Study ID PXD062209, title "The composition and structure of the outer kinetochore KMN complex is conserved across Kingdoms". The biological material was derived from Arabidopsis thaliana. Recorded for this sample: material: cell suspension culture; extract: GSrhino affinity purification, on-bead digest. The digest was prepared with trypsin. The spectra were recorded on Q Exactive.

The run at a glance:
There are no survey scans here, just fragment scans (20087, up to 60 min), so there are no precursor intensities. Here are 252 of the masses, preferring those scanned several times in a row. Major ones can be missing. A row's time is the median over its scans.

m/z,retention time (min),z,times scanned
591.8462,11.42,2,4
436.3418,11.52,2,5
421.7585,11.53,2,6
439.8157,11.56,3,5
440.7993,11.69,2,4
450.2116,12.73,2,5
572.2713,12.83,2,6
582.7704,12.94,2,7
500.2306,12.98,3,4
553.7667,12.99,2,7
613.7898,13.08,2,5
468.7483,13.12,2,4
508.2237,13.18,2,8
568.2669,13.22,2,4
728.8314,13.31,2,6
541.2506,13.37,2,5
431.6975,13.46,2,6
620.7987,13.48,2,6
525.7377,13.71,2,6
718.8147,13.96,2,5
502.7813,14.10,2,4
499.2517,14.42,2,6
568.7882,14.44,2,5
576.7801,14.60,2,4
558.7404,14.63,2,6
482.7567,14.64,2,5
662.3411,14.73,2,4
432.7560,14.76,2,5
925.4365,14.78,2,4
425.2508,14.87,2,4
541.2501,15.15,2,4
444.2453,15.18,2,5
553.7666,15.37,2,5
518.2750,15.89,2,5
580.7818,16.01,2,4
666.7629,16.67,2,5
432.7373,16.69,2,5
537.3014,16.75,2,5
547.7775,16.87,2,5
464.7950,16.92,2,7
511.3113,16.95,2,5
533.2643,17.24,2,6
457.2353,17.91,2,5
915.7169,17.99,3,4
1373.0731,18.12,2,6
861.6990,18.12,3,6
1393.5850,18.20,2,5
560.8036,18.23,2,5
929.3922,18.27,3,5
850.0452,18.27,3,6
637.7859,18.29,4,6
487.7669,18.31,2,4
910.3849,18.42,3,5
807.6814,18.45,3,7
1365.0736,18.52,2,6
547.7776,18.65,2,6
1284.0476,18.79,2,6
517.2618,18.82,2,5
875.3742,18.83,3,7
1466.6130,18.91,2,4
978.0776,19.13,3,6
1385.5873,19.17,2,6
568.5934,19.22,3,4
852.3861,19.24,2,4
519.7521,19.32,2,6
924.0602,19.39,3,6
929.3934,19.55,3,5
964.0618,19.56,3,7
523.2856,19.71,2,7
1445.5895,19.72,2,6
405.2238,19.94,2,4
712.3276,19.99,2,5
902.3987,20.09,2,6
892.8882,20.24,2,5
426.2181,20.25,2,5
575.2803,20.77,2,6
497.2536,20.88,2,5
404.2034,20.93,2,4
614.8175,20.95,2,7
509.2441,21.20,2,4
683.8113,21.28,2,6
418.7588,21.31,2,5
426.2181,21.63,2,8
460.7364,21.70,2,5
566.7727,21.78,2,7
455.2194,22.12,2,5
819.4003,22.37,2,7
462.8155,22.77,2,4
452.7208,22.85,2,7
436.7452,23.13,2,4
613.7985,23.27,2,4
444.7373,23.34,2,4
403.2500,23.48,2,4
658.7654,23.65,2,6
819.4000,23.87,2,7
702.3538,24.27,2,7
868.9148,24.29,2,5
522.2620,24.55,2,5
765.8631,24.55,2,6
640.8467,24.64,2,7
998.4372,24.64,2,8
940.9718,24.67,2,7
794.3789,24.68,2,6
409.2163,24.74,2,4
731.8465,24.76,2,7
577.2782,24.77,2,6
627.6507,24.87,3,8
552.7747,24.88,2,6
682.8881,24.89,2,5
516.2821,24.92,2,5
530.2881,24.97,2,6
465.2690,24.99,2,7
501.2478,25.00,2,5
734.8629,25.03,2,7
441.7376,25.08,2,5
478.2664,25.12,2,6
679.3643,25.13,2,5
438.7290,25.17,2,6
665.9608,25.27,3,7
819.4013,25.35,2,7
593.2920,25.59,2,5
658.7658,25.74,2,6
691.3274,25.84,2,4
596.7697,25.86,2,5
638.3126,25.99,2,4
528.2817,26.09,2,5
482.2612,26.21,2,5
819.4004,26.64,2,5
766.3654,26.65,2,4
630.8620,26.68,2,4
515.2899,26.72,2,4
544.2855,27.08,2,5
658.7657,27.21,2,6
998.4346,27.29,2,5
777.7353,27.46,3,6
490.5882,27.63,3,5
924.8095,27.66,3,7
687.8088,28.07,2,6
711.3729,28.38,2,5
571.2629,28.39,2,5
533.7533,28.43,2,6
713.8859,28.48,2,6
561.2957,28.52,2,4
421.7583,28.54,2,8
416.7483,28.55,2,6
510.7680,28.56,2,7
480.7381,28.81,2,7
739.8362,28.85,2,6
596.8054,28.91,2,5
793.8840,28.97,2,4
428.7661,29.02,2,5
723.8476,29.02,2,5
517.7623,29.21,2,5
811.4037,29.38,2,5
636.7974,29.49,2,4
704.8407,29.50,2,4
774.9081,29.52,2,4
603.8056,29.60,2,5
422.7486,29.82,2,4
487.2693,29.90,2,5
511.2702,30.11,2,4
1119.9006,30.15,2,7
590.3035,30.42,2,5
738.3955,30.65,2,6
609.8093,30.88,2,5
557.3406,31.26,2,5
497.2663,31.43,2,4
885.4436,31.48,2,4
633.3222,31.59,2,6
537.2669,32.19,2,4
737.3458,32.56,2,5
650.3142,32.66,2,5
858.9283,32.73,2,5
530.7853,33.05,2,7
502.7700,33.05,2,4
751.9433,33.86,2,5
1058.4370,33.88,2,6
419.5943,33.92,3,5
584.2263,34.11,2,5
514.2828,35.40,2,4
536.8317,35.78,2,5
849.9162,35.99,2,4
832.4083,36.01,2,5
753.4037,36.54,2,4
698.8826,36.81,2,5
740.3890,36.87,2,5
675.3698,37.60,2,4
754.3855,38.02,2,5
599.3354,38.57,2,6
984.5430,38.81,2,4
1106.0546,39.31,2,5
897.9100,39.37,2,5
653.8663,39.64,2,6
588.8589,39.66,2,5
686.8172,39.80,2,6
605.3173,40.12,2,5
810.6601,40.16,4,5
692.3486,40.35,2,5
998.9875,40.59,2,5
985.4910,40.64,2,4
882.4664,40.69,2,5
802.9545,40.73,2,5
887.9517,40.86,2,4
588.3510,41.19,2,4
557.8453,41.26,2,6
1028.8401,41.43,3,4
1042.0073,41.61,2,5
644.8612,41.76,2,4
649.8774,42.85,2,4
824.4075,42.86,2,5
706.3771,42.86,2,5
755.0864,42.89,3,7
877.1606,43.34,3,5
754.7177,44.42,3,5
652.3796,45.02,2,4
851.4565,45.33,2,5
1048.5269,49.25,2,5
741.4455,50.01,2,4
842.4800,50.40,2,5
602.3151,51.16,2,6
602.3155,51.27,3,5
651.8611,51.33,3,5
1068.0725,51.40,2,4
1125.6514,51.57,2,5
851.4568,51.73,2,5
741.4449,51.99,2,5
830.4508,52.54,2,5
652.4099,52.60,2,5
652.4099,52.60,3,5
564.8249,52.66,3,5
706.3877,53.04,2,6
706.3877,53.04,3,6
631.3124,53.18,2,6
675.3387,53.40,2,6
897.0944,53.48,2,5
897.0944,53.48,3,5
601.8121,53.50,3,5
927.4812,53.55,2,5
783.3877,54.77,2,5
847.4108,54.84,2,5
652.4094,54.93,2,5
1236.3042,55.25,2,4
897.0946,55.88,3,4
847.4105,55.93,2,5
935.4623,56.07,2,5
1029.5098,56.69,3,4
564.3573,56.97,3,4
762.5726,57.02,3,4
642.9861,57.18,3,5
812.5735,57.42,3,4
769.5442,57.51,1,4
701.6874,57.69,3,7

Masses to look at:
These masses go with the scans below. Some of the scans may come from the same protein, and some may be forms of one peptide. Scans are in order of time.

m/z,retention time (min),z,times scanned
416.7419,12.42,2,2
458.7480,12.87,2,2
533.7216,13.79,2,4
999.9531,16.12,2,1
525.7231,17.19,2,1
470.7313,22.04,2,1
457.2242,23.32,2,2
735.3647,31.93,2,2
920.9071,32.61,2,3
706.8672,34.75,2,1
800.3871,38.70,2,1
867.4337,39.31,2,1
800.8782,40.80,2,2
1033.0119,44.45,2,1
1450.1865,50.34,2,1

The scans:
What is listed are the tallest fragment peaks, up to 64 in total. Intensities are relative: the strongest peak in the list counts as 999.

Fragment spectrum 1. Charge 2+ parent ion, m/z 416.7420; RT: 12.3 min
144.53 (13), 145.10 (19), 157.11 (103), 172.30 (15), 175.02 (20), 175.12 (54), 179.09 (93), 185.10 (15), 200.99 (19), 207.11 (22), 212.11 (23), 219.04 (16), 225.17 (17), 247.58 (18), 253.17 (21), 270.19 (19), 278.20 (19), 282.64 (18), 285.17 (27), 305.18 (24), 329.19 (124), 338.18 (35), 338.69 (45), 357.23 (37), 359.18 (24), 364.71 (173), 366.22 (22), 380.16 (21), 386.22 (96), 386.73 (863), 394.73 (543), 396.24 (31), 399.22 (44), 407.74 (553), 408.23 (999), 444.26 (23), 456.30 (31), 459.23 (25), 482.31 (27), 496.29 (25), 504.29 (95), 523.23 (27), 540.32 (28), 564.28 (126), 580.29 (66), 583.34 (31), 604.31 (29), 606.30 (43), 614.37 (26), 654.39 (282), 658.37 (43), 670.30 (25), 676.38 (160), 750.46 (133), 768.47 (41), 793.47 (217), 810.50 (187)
Sequence: RLYAPGR [0.80]
Source protein: FBD domain-containing protein (C24_LOCUS15127, A0A5S9XJU6), if the peptide is right
Peaks accounted for:
- 157.11: y1-18
- 175.12: y1
- 253.17: b2-17
- 270.19: b2
- 329.19: y3
- 338.69: y6^2
- 407.74: parent-18^2
- 408.23: parent-17^2
- 504.29: b4
- 583.34: b5-18
- 658.37: b6
- 676.38: y6

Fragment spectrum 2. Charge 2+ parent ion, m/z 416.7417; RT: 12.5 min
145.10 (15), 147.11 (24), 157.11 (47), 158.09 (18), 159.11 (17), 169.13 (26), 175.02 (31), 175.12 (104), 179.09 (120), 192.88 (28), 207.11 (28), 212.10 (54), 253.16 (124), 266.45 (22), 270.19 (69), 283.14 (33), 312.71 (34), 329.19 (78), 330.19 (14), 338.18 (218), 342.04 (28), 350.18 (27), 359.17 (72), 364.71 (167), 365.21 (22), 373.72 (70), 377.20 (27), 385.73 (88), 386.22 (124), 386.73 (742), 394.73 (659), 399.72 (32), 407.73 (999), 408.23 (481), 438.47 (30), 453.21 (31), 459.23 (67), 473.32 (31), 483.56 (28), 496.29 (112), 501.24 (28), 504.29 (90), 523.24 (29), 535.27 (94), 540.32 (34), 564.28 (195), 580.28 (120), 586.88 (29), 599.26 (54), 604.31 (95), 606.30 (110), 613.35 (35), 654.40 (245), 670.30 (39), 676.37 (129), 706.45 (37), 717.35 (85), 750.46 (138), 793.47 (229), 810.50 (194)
Sequence: RLYAPGR [0.85]
Source protein: FBD domain-containing protein (C24_LOCUS15127, A0A5S9XJU6)
Peaks accounted for:
- 157.11: y1-18
- 158.09: y1-17
- 175.12: y1
- 253.16: b2-17
- 270.19: b2
- 329.19: y3
- 407.73: parent-18^2
- 408.23: parent-17^2
- 504.29: b4
- 676.37: y6

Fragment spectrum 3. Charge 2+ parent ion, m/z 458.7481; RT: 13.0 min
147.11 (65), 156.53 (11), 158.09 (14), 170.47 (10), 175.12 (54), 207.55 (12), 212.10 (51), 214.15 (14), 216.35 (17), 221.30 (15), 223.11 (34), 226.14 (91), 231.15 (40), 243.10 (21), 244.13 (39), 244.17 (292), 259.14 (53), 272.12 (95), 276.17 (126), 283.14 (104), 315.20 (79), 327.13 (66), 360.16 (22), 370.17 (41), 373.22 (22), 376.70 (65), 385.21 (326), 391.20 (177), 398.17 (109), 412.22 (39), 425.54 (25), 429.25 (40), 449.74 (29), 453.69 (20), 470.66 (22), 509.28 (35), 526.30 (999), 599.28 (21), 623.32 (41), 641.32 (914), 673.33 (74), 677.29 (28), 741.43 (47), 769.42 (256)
Sequence: NPDAFKPK [0.55]
Source protein: Protein tesmin/TSO1-like CXC 7 (TCX7, F4JY84), if the peptide is right
Peaks accounted for:
- 147.11: y1
- 212.10: b2
- 244.17: y2
- 327.13: b3
- 370.17: a4
- 398.17: b4
- 449.74: parent-18^2
- 673.33: b6

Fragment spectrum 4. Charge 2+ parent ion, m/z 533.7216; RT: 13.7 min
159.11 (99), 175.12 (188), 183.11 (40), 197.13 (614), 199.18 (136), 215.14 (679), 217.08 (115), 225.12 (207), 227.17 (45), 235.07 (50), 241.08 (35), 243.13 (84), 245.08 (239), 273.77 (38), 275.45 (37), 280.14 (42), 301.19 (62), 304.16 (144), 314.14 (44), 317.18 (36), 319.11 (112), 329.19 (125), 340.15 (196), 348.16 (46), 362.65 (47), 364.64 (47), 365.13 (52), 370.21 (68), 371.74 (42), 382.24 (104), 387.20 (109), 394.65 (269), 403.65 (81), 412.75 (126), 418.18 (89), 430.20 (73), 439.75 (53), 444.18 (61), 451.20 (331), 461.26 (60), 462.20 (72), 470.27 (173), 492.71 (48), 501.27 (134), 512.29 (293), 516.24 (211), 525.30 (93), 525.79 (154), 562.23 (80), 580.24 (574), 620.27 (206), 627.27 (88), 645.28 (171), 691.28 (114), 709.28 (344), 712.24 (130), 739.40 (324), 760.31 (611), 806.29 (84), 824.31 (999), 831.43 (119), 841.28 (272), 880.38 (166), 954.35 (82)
Sequence: ELDEEM(+15.99)ER [0.99]
Source protein: Kinetochore protein SPC24 homolog (SPC24, Q67XT3)
Peaks accounted for:
- 175.12: y1
- 215.14: a2
- 225.12: b2-18
- 243.13: b2
- 304.16: y2
- 340.15: b3-18
- 387.20: y3-64
- 403.65: y6-18^2
- 451.20: y3
- 562.23: y4-18
- 580.24: y4
- 645.28: y5-64
- 691.28: y5-18
- 709.28: y5
- 760.31: y6-64
- 824.31: y6

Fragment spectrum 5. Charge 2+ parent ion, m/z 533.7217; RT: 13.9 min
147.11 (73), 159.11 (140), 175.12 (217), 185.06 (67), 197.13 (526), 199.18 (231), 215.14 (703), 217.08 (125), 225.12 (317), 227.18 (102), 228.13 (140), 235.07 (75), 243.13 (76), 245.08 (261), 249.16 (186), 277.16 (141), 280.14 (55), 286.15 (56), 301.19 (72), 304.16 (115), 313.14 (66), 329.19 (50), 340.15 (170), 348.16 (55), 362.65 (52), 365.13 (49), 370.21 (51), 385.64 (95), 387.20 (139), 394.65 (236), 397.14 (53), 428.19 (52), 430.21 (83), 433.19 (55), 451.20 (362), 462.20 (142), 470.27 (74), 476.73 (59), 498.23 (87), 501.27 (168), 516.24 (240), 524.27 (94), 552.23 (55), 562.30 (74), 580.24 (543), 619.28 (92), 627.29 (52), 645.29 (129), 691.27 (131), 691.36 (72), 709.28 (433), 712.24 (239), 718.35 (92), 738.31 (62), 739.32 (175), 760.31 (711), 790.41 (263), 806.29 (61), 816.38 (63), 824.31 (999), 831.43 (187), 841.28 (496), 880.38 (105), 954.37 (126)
The same precursor as scan 4 and at about the same time. Recurring here: that scan's b2, y1, y2, y3, y4, y5 and y6.
Sequence: ELDEEM(+15.99)ER [0.99]
Source protein: Kinetochore protein SPC24 homolog (SPC24, Q67XT3)
Peaks accounted for:
- 175.12: y1
- 215.14: a2
- 225.12: b2-18
- 243.13: b2
- 286.15: y2-18
- 304.16: y2
- 340.15: b3-18
- 387.20: y3-64
- 433.19: y3-18
- 451.20: y3
- 516.24: y4-64
- 580.24: y4
- 645.29: y5-64
- 691.27: y5-18
- 709.28: y5
- 760.31: y6-64
- 806.29: y6-18
- 824.31: y6

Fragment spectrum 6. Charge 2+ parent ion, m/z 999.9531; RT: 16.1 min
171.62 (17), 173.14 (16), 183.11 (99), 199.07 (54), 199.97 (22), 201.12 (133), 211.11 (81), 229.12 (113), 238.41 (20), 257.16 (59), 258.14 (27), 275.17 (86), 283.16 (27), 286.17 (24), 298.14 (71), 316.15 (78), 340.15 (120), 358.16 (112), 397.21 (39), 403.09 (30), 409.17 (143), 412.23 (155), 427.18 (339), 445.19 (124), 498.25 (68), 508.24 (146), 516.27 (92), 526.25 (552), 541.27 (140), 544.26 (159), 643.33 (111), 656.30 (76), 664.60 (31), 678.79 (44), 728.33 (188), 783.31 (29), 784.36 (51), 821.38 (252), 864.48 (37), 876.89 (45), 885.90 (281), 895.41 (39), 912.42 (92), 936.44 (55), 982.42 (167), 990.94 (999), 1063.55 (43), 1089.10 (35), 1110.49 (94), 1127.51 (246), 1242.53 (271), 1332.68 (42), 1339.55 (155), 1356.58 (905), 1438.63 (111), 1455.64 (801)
Sequence: EVESVVNDQSQQDEHQK [0.99]
Source protein: hypothetical protein (At1g27090, A0A178W3A8)
Peaks accounted for:
- 201.12: a2
- 211.11: b2-18
- 229.12: b2
- 257.16: y2-18
- 258.14: y2-17
- 275.17: y2
- 298.14: int. VES-18
- 316.15: int. VES
- 340.15: b3-18
- 358.16: b3
- 412.23: y3
- 427.18: b4-18
- 445.19: b4
- 516.27: a5
- 526.25: b5-18
- 541.27: y4
- 544.26: b5
- 643.33: b6
- 656.30: y5
- 678.79: y11^2
- 728.33: y12^2
- 784.36: y6
- 821.38: y14^2
- 876.89: y15-18^2
- 885.90: y15^2
- 912.42: y7
- 982.42: y8-17
- 990.94: parent-18^2
- 1110.49: y9-17
- 1127.51: y9
- 1242.53: y10
- 1339.55: y11-17
- 1356.58: y11
- 1438.63: y12-17
- 1455.64: y12

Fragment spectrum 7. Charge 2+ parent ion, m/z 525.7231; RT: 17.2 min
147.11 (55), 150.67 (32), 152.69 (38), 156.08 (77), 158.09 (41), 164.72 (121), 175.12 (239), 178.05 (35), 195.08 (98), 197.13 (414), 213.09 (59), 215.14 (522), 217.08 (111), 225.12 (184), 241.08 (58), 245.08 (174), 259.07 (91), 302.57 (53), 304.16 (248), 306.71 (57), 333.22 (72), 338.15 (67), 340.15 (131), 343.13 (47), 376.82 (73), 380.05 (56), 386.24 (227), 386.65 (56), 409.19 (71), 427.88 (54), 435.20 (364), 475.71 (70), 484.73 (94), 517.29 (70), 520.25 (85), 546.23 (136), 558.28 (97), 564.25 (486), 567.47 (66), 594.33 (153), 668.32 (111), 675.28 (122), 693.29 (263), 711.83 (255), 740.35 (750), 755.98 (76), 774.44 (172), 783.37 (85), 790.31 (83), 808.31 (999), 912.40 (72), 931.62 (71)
Relative to scan 4, the neutral mass is about 16.00 Da lighter. Shared peaks include scan 4's y1 and y2. Moved by the same mass: that scan's y3 to 435.20, y4 to 564.25, y5 to 693.29, y6 to 808.31.
Sequence: ELDEEMER [0.99]
Source protein: Kinetochore protein SPC24 homolog (SPC24, Q67XT3)
Peaks accounted for:
- 158.09: y1-17
- 175.12: y1
- 215.14: a2
- 217.08: int. DE-28
- 225.12: b2-18
- 245.08: int. DE
- 304.16: y2
- 338.15: y5-18^2
- 340.15: b3-18
- 435.20: y3
- 546.23: y4-18
- 564.25: y4
- 675.28: y5-18
- 693.29: y5
- 790.31: y6-18
- 808.31: y6

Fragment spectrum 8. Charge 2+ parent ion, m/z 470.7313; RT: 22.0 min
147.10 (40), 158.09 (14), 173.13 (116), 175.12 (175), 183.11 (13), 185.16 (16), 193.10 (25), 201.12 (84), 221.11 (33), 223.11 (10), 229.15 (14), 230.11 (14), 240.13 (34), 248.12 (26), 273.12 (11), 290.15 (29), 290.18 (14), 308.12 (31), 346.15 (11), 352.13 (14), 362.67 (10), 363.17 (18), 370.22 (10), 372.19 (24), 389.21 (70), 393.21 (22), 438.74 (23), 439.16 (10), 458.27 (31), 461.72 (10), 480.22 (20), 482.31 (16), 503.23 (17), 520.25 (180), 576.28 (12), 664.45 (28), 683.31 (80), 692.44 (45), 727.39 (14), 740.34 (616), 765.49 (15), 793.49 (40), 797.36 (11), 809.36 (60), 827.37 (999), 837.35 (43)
Sequence: ISGYMVDR [0.99]
Source protein: Kinetochore protein SPC24 homolog (SPC24, Q67XT3)
Peaks accounted for:
- 158.09: y1-17
- 173.13: a2
- 175.12: y1
- 183.11: b2-18
- 201.12: b2
- 240.13: b3-18
- 273.12: y2-17
- 290.15: y2
- 308.12: int. SGY
- 352.13: int. GYM
- 372.19: y3-17
- 389.21: y3
- 439.16: int. SGYM
- 503.23: y4-17
- 520.25: y4
- 683.31: y5
- 740.34: y6
- 809.36: y7-18
- 827.37: y7

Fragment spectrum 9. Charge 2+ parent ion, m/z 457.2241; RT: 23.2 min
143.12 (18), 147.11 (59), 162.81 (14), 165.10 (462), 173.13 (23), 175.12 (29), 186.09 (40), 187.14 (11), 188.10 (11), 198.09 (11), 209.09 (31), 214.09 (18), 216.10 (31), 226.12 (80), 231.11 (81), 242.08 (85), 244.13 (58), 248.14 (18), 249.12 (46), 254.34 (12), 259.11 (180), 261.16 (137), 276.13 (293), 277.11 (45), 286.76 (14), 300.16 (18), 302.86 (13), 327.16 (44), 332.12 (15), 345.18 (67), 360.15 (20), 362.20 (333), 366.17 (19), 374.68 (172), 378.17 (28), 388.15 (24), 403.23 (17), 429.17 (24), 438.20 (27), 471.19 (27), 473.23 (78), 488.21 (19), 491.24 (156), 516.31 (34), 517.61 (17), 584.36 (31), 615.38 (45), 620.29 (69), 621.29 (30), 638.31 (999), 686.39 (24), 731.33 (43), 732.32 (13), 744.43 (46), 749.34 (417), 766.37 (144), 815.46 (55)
Sequence: FQFETNK [0.99]
Source protein: Kinetochore protein SPC24 homolog (SPC24, Q67XT3)
Peaks accounted for:
- 147.11: y1
- 188.10: int. TN-28
- 198.09: int. TN-18
- 216.10: int. TN
- 244.13: y2-17
- 248.14: a2
- 259.11: b2-17
- 261.16: y2
- 276.13: b2
- 345.18: y3-17
- 360.15: int. FET-18
- 362.20: y3
- 374.68: y6-18^2
- 378.17: int. FET
- 473.23: y4-18
- 491.24: y4
- 621.29: y5-17
- 638.31: y5
- 749.34: y6-17
- 766.37: y6

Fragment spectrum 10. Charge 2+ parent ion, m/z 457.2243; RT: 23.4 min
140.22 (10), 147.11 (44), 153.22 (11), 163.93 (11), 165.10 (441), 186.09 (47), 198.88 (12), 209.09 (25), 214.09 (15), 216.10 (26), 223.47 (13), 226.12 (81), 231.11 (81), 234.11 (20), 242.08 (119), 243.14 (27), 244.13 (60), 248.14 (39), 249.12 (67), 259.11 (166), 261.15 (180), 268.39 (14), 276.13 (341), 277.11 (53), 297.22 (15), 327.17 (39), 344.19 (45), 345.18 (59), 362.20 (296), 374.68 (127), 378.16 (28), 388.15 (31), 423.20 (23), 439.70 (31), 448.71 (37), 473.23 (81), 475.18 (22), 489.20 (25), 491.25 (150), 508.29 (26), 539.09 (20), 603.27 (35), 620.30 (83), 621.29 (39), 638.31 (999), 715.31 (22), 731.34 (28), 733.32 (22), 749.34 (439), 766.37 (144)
Same precursor as scan 9 and at about the same time. The peaks in common include scan 9's b2, y1, y2, y3, y4, y5 and y6.
Sequence: FQFETNK [0.99]
Source protein: Kinetochore protein SPC24 homolog (SPC24, Q67XT3)
Peaks accounted for:
- 147.11: y1
- 216.10: int. TN
- 243.14: y2-18
- 244.13: y2-17
- 248.14: a2
- 259.11: b2-17
- 261.15: y2
- 276.13: b2
- 344.19: y3-18
- 345.18: y3-17
- 362.20: y3
- 374.68: y6-18^2
- 378.16: int. FET
- 423.20: b3
- 448.71: parent-17^2
- 473.23: y4-18
- 491.25: y4
- 620.30: y5-18
- 621.29: y5-17
- 638.31: y5
- 749.34: y6-17
- 766.37: y6

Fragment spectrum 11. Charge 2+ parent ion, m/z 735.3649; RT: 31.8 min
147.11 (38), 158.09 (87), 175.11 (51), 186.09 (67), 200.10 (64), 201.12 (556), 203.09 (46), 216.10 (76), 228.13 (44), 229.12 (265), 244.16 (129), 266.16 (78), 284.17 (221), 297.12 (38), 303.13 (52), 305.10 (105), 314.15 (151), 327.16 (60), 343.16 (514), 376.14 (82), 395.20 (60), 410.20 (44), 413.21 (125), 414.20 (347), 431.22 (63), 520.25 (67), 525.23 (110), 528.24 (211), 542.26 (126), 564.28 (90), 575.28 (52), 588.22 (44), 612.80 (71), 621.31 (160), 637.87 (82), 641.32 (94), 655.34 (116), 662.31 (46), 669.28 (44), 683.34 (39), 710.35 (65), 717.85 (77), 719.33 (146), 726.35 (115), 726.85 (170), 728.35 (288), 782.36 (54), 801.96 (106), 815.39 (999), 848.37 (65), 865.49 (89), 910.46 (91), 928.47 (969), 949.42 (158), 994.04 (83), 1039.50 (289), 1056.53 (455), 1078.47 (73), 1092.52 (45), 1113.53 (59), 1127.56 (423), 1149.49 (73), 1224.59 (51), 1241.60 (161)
Sequence: DLNAQLSSIDEHK [0.99]
Source protein: Kinetochore protein SPC24 homolog (SPC24, Q67XT3)
Peaks accounted for:
- 147.11: y1
- 158.09: int. NA-28
- 186.09: int. NA
- 200.10: int. AQ
- 201.12: a2
- 228.13: int. LN
- 229.12: b2
- 266.16: y2-18
- 284.17: y2
- 314.15: int. NAQ
- 343.16: b3
- 395.20: y3-18
- 413.21: y3
- 414.20: b4
- 520.25: y9-17^2
- 525.23: b5-17
- 528.24: y4
- 542.26: b5
- 564.28: y10^2
- 612.80: y11-17^2
- 621.31: y11^2
- 641.32: y5
- 655.34: b6
- 662.31: b12^2
- 710.35: y6-18
- 726.35: parent-18^2
- 726.85: parent-17^2
- 728.35: y6
- 815.39: y7
- 910.46: y8-18
- 928.47: y8
- 1039.50: b10-18
- 1056.53: y9
- 1127.56: y10
- 1224.59: y11-17
- 1241.60: y11

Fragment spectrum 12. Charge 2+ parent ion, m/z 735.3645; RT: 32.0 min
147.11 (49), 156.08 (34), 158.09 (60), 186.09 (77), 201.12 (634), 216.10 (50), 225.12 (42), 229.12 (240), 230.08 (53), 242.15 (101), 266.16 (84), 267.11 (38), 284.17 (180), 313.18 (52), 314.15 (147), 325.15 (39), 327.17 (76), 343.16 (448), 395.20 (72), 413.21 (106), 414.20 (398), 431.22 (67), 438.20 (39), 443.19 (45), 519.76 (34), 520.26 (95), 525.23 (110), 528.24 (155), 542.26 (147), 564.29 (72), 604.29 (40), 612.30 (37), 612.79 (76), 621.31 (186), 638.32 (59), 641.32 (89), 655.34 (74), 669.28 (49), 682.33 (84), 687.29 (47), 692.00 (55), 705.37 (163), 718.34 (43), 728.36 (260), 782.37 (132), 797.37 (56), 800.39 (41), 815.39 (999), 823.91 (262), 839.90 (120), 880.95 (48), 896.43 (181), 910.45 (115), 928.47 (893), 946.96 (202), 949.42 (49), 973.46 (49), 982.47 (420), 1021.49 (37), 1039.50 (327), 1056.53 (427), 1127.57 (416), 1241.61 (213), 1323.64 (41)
Same precursor as scan 11 and at about the same time. The peaks in common include that scan's y6, y7, y8, y9, y10, y10^2, y11 and y11^2.
Sequence: DLNAQLSSIDEHK [0.99]
Source protein: Kinetochore protein SPC24 homolog (SPC24, Q67XT3)
Peaks accounted for:
- 147.11: y1
- 158.09: int. NA-28
- 186.09: int. NA
- 201.12: a2
- 229.12: b2
- 242.15: int. QL
- 266.16: y2-18
- 267.11: int. EH
- 284.17: y2
- 313.18: int. AQL
- 314.15: int. NAQ
- 325.15: b3-18
- 343.16: b3
- 395.20: y3-18
- 413.21: y3
- 414.20: b4
- 519.76: y9-18^2
- 520.26: y9-17^2
- 525.23: b5-17
- 528.24: y4
- 542.26: b5
- 564.29: y10^2
- 612.30: y11-18^2
- 612.79: y11-17^2
- 621.31: y11^2
- 638.32: b6-17
- 641.32: y5
- 655.34: b6
- 728.36: y6
- 797.37: y7-18
- 815.39: y7
- 910.45: y8-18
- 928.47: y8
- 1039.50: b10-18
- 1056.53: y9
- 1127.57: y10
- 1241.61: y11

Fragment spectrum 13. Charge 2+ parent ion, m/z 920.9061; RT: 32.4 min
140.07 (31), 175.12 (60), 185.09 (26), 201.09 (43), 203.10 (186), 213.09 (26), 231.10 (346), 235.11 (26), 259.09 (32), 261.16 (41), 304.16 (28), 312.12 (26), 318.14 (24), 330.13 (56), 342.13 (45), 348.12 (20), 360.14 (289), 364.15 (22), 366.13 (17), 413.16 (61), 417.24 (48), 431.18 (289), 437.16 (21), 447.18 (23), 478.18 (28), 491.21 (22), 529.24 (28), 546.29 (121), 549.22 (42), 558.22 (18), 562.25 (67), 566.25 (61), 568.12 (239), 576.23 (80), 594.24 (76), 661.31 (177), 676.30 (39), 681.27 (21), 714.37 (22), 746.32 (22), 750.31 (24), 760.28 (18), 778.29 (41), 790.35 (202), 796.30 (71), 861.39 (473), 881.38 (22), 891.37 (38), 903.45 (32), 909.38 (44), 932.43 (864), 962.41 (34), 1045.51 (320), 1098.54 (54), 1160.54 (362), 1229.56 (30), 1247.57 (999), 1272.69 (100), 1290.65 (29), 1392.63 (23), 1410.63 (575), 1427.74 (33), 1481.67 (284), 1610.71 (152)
Sequence: TEEAYSDIAAEDEIER [0.99]
Source protein: Kinetochore protein SPC24 homolog (SPC24, Q67XT3)
Peaks accounted for:
- 175.12: y1
- 201.09: int. EA
- 203.10: a2
- 213.09: b2-18
- 231.10: b2
- 235.11: int. AY
- 259.09: int. EE
- 304.16: y2
- 312.12: int. EEA-18
- 330.13: int. EEA
- 342.13: b3-18
- 348.12: int. YSD-18
- 360.14: b3
- 364.15: int. EAY
- 366.13: int. YSD
- 413.16: b4-18
- 417.24: y3
- 431.18: b4
- 437.16: int. AYSD
- 546.29: y4
- 576.23: b5-18
- 594.24: b5
- 661.31: y5
- 681.27: b6
- 778.29: b7-18
- 790.35: y6
- 796.30: b7
- 861.39: y7
- 891.37: b8-18
- 909.38: b8
- 932.43: y8
- 962.41: b9-18
- 1045.51: y9
- 1160.54: y10
- 1229.56: y11-18
- 1247.57: y11
- 1392.63: y12-18
- 1410.63: y12
- 1481.67: y13
- 1610.71: y14

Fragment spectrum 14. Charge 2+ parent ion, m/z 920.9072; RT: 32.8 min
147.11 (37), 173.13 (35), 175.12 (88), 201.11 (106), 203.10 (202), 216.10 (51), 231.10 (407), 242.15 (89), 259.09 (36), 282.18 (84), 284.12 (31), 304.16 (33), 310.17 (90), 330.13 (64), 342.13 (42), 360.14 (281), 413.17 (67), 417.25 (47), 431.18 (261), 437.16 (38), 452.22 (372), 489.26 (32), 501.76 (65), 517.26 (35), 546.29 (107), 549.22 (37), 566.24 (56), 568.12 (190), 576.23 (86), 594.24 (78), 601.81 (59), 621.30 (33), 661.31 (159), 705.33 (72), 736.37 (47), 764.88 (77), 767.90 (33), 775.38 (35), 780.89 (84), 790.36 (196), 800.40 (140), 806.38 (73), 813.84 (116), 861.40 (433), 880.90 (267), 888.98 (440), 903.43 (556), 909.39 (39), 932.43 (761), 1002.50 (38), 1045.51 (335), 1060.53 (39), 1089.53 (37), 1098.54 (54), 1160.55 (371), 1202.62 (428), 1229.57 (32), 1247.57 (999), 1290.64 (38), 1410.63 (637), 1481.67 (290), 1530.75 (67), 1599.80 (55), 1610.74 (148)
Same precursor as scan 13 and at about the same time. The peaks in common include scan 13's y6, y7, y8, y9, y10, y11, y12 and y13.
Sequence: TEEAYSDIAAEDEIER [0.99]
Source protein: Kinetochore protein SPC24 homolog (SPC24, Q67XT3)
Peaks accounted for:
- 175.12: y1
- 203.10: a2
- 231.10: b2
- 259.09: int. EE
- 304.16: y2
- 330.13: int. EEA
- 342.13: b3-18
- 360.14: b3
- 413.17: b4-18
- 417.25: y3
- 431.18: b4
- 437.16: int. AYSD
- 546.29: y4
- 566.24: a5
- 576.23: b5-18
- 594.24: b5
- 661.31: y5
- 790.36: y6
- 861.40: y7
- 909.39: b8
- 932.43: y8
- 1045.51: y9
- 1160.55: y10
- 1229.57: y11-18
- 1247.57: y11
- 1410.63: y12
- 1481.67: y13

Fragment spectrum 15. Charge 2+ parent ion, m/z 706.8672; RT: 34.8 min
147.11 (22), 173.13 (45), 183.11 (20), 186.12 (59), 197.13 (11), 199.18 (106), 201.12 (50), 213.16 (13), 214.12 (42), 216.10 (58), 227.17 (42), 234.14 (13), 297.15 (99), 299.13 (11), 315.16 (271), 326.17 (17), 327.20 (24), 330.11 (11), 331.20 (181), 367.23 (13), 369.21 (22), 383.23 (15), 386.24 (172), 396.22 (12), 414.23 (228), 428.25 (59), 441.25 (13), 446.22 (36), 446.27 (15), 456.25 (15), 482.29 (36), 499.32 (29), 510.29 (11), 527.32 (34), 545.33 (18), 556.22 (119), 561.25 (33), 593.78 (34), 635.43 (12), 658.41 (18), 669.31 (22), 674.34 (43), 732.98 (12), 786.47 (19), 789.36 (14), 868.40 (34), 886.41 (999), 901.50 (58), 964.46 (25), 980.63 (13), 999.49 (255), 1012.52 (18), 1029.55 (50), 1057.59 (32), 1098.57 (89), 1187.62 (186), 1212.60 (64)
Sequence: VTNVIPDIDDPSK [0.99]
Source protein: Kinetochore protein SPC24 homolog (SPC24, Q67XT3)
Peaks accounted for:
- 147.11: y1
- 173.13: a2
- 183.11: b2-18
- 186.12: int. NV-28
- 201.12: b2
- 213.16: int. VI
- 214.12: int. NV
- 216.10: int. TN
- 234.14: y2
- 297.15: b3-18
- 315.16: b3
- 326.17: int. IPD
- 327.20: int. NVI
- 331.20: y3
- 386.24: a4
- 396.22: b4-18
- 414.23: b4
- 428.25: int. TNVI
- 446.22: y4
- 499.32: a5
- 510.29: b5-17
- 527.32: b5
- 556.22: int. PDIDD
- 561.25: y5
- 674.34: y6
- 789.36: y7
- 868.40: y8-18
- 886.41: y8
- 999.49: y9
- 1098.57: y10
- 1212.60: y11

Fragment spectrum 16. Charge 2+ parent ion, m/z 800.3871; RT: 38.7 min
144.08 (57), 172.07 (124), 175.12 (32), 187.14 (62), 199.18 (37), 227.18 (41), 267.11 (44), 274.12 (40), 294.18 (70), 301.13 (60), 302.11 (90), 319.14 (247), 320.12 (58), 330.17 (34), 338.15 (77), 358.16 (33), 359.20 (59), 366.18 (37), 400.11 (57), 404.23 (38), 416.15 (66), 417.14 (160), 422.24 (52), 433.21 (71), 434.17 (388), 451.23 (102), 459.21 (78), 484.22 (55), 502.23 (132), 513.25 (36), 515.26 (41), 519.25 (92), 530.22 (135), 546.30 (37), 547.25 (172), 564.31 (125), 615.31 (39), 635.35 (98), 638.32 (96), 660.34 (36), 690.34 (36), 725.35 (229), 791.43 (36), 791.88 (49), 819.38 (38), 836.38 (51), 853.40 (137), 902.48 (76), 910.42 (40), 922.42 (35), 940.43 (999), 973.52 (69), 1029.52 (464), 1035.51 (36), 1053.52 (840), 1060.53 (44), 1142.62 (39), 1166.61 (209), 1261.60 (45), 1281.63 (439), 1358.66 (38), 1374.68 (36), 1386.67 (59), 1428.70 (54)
Sequence: NGFDIISQSSEQFK [0.99]
Source protein: Kinetochore protein SPC24 homolog (SPC24, Q67XT3)
Peaks accounted for:
- 144.08: a2
- 172.07: b2
- 199.18: int. II-28
- 227.18: int. II
- 294.18: y2
- 301.13: b3-18
- 302.11: b3-17
- 319.14: b3
- 320.12: int. GFD
- 404.23: y3-18
- 416.15: b4-18
- 417.14: b4-17
- 422.24: y3
- 434.17: b4
- 519.25: a5
- 530.22: b5-17
- 547.25: b5
- 638.32: y5
- 660.34: b6
- 725.35: y6
- 791.88: parent-17^2
- 836.38: y7-17
- 853.40: y7
- 922.42: y8-18
- 940.43: y8
- 1035.51: y9-18
- 1053.52: y9
- 1166.61: y10
- 1281.63: y11
- 1428.70: y12

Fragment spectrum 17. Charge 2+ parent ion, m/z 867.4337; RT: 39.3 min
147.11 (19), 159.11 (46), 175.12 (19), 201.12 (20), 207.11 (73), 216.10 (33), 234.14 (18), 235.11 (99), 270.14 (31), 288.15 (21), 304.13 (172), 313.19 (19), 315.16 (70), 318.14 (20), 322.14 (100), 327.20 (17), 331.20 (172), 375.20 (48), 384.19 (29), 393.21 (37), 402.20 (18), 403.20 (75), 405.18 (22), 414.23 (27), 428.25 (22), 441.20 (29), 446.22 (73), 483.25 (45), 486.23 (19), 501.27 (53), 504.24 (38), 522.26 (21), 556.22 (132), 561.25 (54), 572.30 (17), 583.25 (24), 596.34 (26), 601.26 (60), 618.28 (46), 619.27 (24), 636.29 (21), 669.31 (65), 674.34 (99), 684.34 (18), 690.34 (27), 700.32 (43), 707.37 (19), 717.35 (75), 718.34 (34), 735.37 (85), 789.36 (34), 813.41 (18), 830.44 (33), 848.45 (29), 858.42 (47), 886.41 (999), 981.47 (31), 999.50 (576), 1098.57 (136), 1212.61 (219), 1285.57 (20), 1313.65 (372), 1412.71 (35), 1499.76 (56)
Compared with scan 15, the neutral mass is about 321.13 Da heavier. Shared peaks include that scan's y4, y5, y6, y7, y8, y9, y10 and y11. Moved by the same mass: scan 15's b2 to 522.26 (b5 here), b3 to 636.29 (b6 here), b4 to 735.37 (b7 here), b5 to 848.45 (b8 here).
Sequence: YASVTNVIPDIDDPSK [0.99]
Source protein: Kinetochore protein SPC24 homolog (SPC24, Q67XT3)
Peaks accounted for:
- 147.11: y1
- 201.12: int. VT
- 207.11: a2
- 216.10: int. TN
- 234.14: y2
- 235.11: b2
- 270.14: int. SVT-18
- 288.15: int. SVT
- 304.13: b3-18
- 313.19: y3-18
- 315.16: int. VTN
- 322.14: b3
- 327.20: int. NVI
- 331.20: y3
- 402.20: int. SVTN
- 403.20: b4-18
- 414.23: int. VTNV
- 428.25: int. TNVI
- 441.20: int. PDID
- 446.22: y4
- 504.24: b5-18
- 522.26: b5
- 556.22: int. PDIDD
- 561.25: y5
- 618.28: b6-18
- 619.27: b6-17
- 636.29: b6
- 674.34: y6
- 707.37: a7
- 717.35: b7-18
- 718.34: b7-17
- 735.37: b7
- 789.36: y7
- 830.44: b8-18
- 848.45: b8
- 858.42: parent-18^2
- 886.41: y8
- 999.50: y9
- 1098.57: y10
- 1212.61: y11
- 1313.65: y12
- 1499.76: y14

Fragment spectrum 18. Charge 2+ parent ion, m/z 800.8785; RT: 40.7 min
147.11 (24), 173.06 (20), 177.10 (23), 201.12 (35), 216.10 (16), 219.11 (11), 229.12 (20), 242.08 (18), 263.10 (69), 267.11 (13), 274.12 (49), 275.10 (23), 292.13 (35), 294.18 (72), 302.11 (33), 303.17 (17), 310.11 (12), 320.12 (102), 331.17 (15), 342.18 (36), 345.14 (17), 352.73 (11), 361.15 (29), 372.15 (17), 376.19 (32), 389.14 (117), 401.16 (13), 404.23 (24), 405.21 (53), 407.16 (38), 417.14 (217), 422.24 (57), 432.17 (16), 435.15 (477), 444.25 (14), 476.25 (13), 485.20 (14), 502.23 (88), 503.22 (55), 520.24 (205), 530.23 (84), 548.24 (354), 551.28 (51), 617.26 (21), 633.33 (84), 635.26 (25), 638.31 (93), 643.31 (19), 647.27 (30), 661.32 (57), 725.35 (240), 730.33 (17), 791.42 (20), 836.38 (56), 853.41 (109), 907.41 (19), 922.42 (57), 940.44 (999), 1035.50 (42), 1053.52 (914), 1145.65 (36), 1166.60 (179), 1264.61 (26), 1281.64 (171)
Relative to scan 16, the neutral mass is about 0.98 Da heavier. The peaks in common include scan 16's y3, y5, y6, y7, y8, y9, y10 and y11. Moved by the same mass: scan 16's b2 to 173.06, b3 to 320.12, b4 to 435.15, b5 to 548.24, b6 to 661.32.
Sequence: N(+0.98)GFDIISQSSEQFK [0.99]
Source protein: Kinetochore protein SPC24 homolog (SPC24, Q67XT3)
Peaks accounted for:
- 147.11: y1
- 173.06: b2
- 201.12: int. IS
- 216.10: int. SQ
- 229.12: int. DI
- 263.10: int. FD
- 292.13: a3
- 294.18: y2
- 302.11: b3-18
- 320.12: b3
- 345.14: int. SEQ
- 376.19: int. FDI
- 404.23: y3-18
- 405.21: y3-17
- 407.16: a4
- 417.14: b4-18
- 422.24: y3
- 432.17: int. QSSE
- 435.15: b4
- 520.24: a5
- 530.23: b5-18
- 548.24: b5
- 551.28: y4
- 633.33: a6
- 638.31: y5
- 643.31: b6-18
- 661.32: b6
- 725.35: y6
- 836.38: y7-17
- 853.41: y7
- 922.42: y8-18
- 940.44: y8
- 1053.52: y9
- 1166.60: y10
- 1264.61: y11-17
- 1281.64: y11

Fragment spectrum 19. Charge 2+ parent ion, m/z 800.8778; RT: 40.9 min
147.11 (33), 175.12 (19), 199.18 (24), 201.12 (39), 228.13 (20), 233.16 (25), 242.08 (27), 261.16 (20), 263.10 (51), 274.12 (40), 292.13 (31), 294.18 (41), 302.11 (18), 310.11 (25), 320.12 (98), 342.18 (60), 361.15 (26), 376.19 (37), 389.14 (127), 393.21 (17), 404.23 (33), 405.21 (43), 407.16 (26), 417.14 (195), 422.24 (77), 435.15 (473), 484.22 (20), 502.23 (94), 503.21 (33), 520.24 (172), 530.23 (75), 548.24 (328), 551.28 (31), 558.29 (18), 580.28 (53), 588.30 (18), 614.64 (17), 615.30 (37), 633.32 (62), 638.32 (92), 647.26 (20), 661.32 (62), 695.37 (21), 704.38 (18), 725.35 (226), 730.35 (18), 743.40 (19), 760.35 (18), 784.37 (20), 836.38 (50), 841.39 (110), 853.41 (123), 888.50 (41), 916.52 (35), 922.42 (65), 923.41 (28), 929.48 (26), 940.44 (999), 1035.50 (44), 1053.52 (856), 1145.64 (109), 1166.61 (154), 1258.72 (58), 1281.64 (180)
The same precursor as scan 18 and at about the same time. Shared peaks include that scan's y4, y5, y6, y7, y8, y9, y10 and y11.
Sequence: N(+0.98)GFDIISQSSEQFK [0.99]
Source protein: Kinetochore protein SPC24 homolog (SPC24, Q67XT3)
Peaks accounted for:
- 147.11: y1
- 201.12: int. IS
- 263.10: int. FD
- 292.13: a3
- 294.18: y2
- 302.11: b3-18
- 320.12: b3
- 376.19: int. FDI
- 404.23: y3-18
- 405.21: y3-17
- 407.16: a4
- 417.14: b4-18
- 422.24: y3
- 435.15: b4
- 520.24: a5
- 530.23: b5-18
- 548.24: b5
- 551.28: y4
- 633.32: a6
- 638.32: y5
- 661.32: b6
- 725.35: y6
- 836.38: y7-17
- 853.41: y7
- 922.42: y8-18
- 923.41: y8-17
- 940.44: y8
- 1053.52: y9
- 1166.61: y10
- 1281.64: y11

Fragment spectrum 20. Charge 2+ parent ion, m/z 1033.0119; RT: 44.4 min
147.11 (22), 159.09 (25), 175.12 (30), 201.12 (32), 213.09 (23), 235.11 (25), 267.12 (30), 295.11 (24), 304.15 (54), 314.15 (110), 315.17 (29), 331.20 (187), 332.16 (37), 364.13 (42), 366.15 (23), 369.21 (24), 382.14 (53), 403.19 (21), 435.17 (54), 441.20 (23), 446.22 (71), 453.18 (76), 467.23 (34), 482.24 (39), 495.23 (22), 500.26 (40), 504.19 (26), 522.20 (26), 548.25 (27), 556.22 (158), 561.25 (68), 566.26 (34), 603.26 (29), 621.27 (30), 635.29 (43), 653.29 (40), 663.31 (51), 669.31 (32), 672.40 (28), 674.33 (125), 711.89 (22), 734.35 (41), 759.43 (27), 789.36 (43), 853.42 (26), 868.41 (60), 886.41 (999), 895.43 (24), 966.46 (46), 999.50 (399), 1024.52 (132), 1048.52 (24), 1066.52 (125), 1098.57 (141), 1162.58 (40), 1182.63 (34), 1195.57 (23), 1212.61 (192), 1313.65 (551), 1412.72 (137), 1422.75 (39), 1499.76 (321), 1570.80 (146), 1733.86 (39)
Compared with scan 17, this peptide measures about 331.16 Da heavier. Recurring here: that scan's y6, y7, y8, y9, y10, y11, y12 and y14. Shifted by that mass: that scan's b2 to 566.26 (b5 here), b3 to 653.29 (b6 here), b5 to 853.42 (b8 here), b7 to 1066.52 (b10 here).
Sequence: LSMYASVTNVIPDIDDPSK [0.99]
Source protein: Kinetochore protein SPC24 homolog (SPC24, Q67XT3)
Peaks accounted for:
- 147.11: y1
- 201.12: b2
- 213.09: int. PD
- 235.11: int. YA
- 267.12: int. MY-28
- 295.11: int. MY
- 314.15: b3-18
- 315.17: int. VTN
- 331.20: y3
- 332.16: b3
- 364.13: int. SMY-18
- 366.15: int. MYA
- 382.14: int. SMY
- 441.20: int. PDID
- 446.22: y4
- 453.18: int. SMYA
- 467.23: a4
- 495.23: b4
- 500.26: y9^2
- 548.25: b5-18
- 556.22: int. PDIDD
- 561.25: y5
- 566.26: b5
- 635.29: b6-18
- 653.29: b6
- 674.33: y6
- 734.35: b7-18
- 789.36: y7
- 853.42: b8
- 868.41: y8-18
- 886.41: y8
- 999.50: y9
- 1048.52: b10-18
- 1066.52: b10
- 1098.57: y10
- 1162.58: b11-17
- 1195.57: y11-17
- 1212.61: y11
- 1313.65: y12
- 1412.72: y13
- 1499.76: y14
- 1570.80: y15
- 1733.86: y16

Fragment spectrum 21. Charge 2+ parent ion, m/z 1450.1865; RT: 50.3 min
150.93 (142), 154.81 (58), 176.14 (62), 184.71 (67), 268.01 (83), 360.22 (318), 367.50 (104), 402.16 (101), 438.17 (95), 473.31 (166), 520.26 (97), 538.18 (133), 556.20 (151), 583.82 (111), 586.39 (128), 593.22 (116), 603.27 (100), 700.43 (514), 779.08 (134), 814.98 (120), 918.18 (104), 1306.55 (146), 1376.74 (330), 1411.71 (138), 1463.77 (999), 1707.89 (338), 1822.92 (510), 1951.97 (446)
Sequence: GNASENFDIEDLMSYGDDLINLLNVK [0.90]
Source protein: Kinetochore protein SPC24 homolog (SPC24, Q67XT3)
Peaks accounted for:
- 360.22: y3
- 402.16: int. NASE
- 473.31: y4
- 556.20: b6-17
- 586.39: y5
- 700.43: y6
- 1376.74: y12
- 1463.77: y13
- 1707.89: y15
- 1822.92: y16
- 1951.97: y17

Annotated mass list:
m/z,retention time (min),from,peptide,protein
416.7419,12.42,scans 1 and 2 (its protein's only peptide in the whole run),RLYAPGR,FBD domain-containing protein (A0A5S9XJU6) (rests on one peptide)
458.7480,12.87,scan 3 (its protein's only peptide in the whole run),NPDAFKPK (uncertain),"TCX7, if the peptide is right (rests on one peptide)"
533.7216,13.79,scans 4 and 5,ELDEEM(+15.99)ER,SPC24
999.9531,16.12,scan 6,EVESVVNDQSQQDEHQK,hypothetical protein (A0A178W3A8)
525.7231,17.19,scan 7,ELDEEMER,SPC24
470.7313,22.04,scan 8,ISGYMVDR,SPC24
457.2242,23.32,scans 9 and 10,FQFETNK,SPC24
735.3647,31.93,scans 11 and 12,DLNAQLSSIDEHK,SPC24
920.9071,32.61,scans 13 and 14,TEEAYSDIAAEDEIER,SPC24
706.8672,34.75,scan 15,VTNVIPDIDDPSK,SPC24
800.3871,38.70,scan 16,NGFDIISQSSEQFK,SPC24
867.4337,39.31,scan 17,YASVTNVIPDIDDPSK,SPC24
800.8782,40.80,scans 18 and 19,N(+0.98)GFDIISQSSEQFK,SPC24
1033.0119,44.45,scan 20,LSMYASVTNVIPDIDDPSK,SPC24
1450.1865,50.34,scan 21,GNASENFDIEDLMSYGDDLINLLNVK,SPC24

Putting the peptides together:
- Scans 4, 5, 7, 8, 9, 10, 11, 12, 13, 14, 15, 16, 17, 18, 19, 20 and 21: 10 peptides of Kinetochore protein SPC24 homolog (SPC24, Q67XT3). These scans cover residues 2-41, 72-87, 91-98, 115-127, 144-170 and 178-184 of its 201 residues.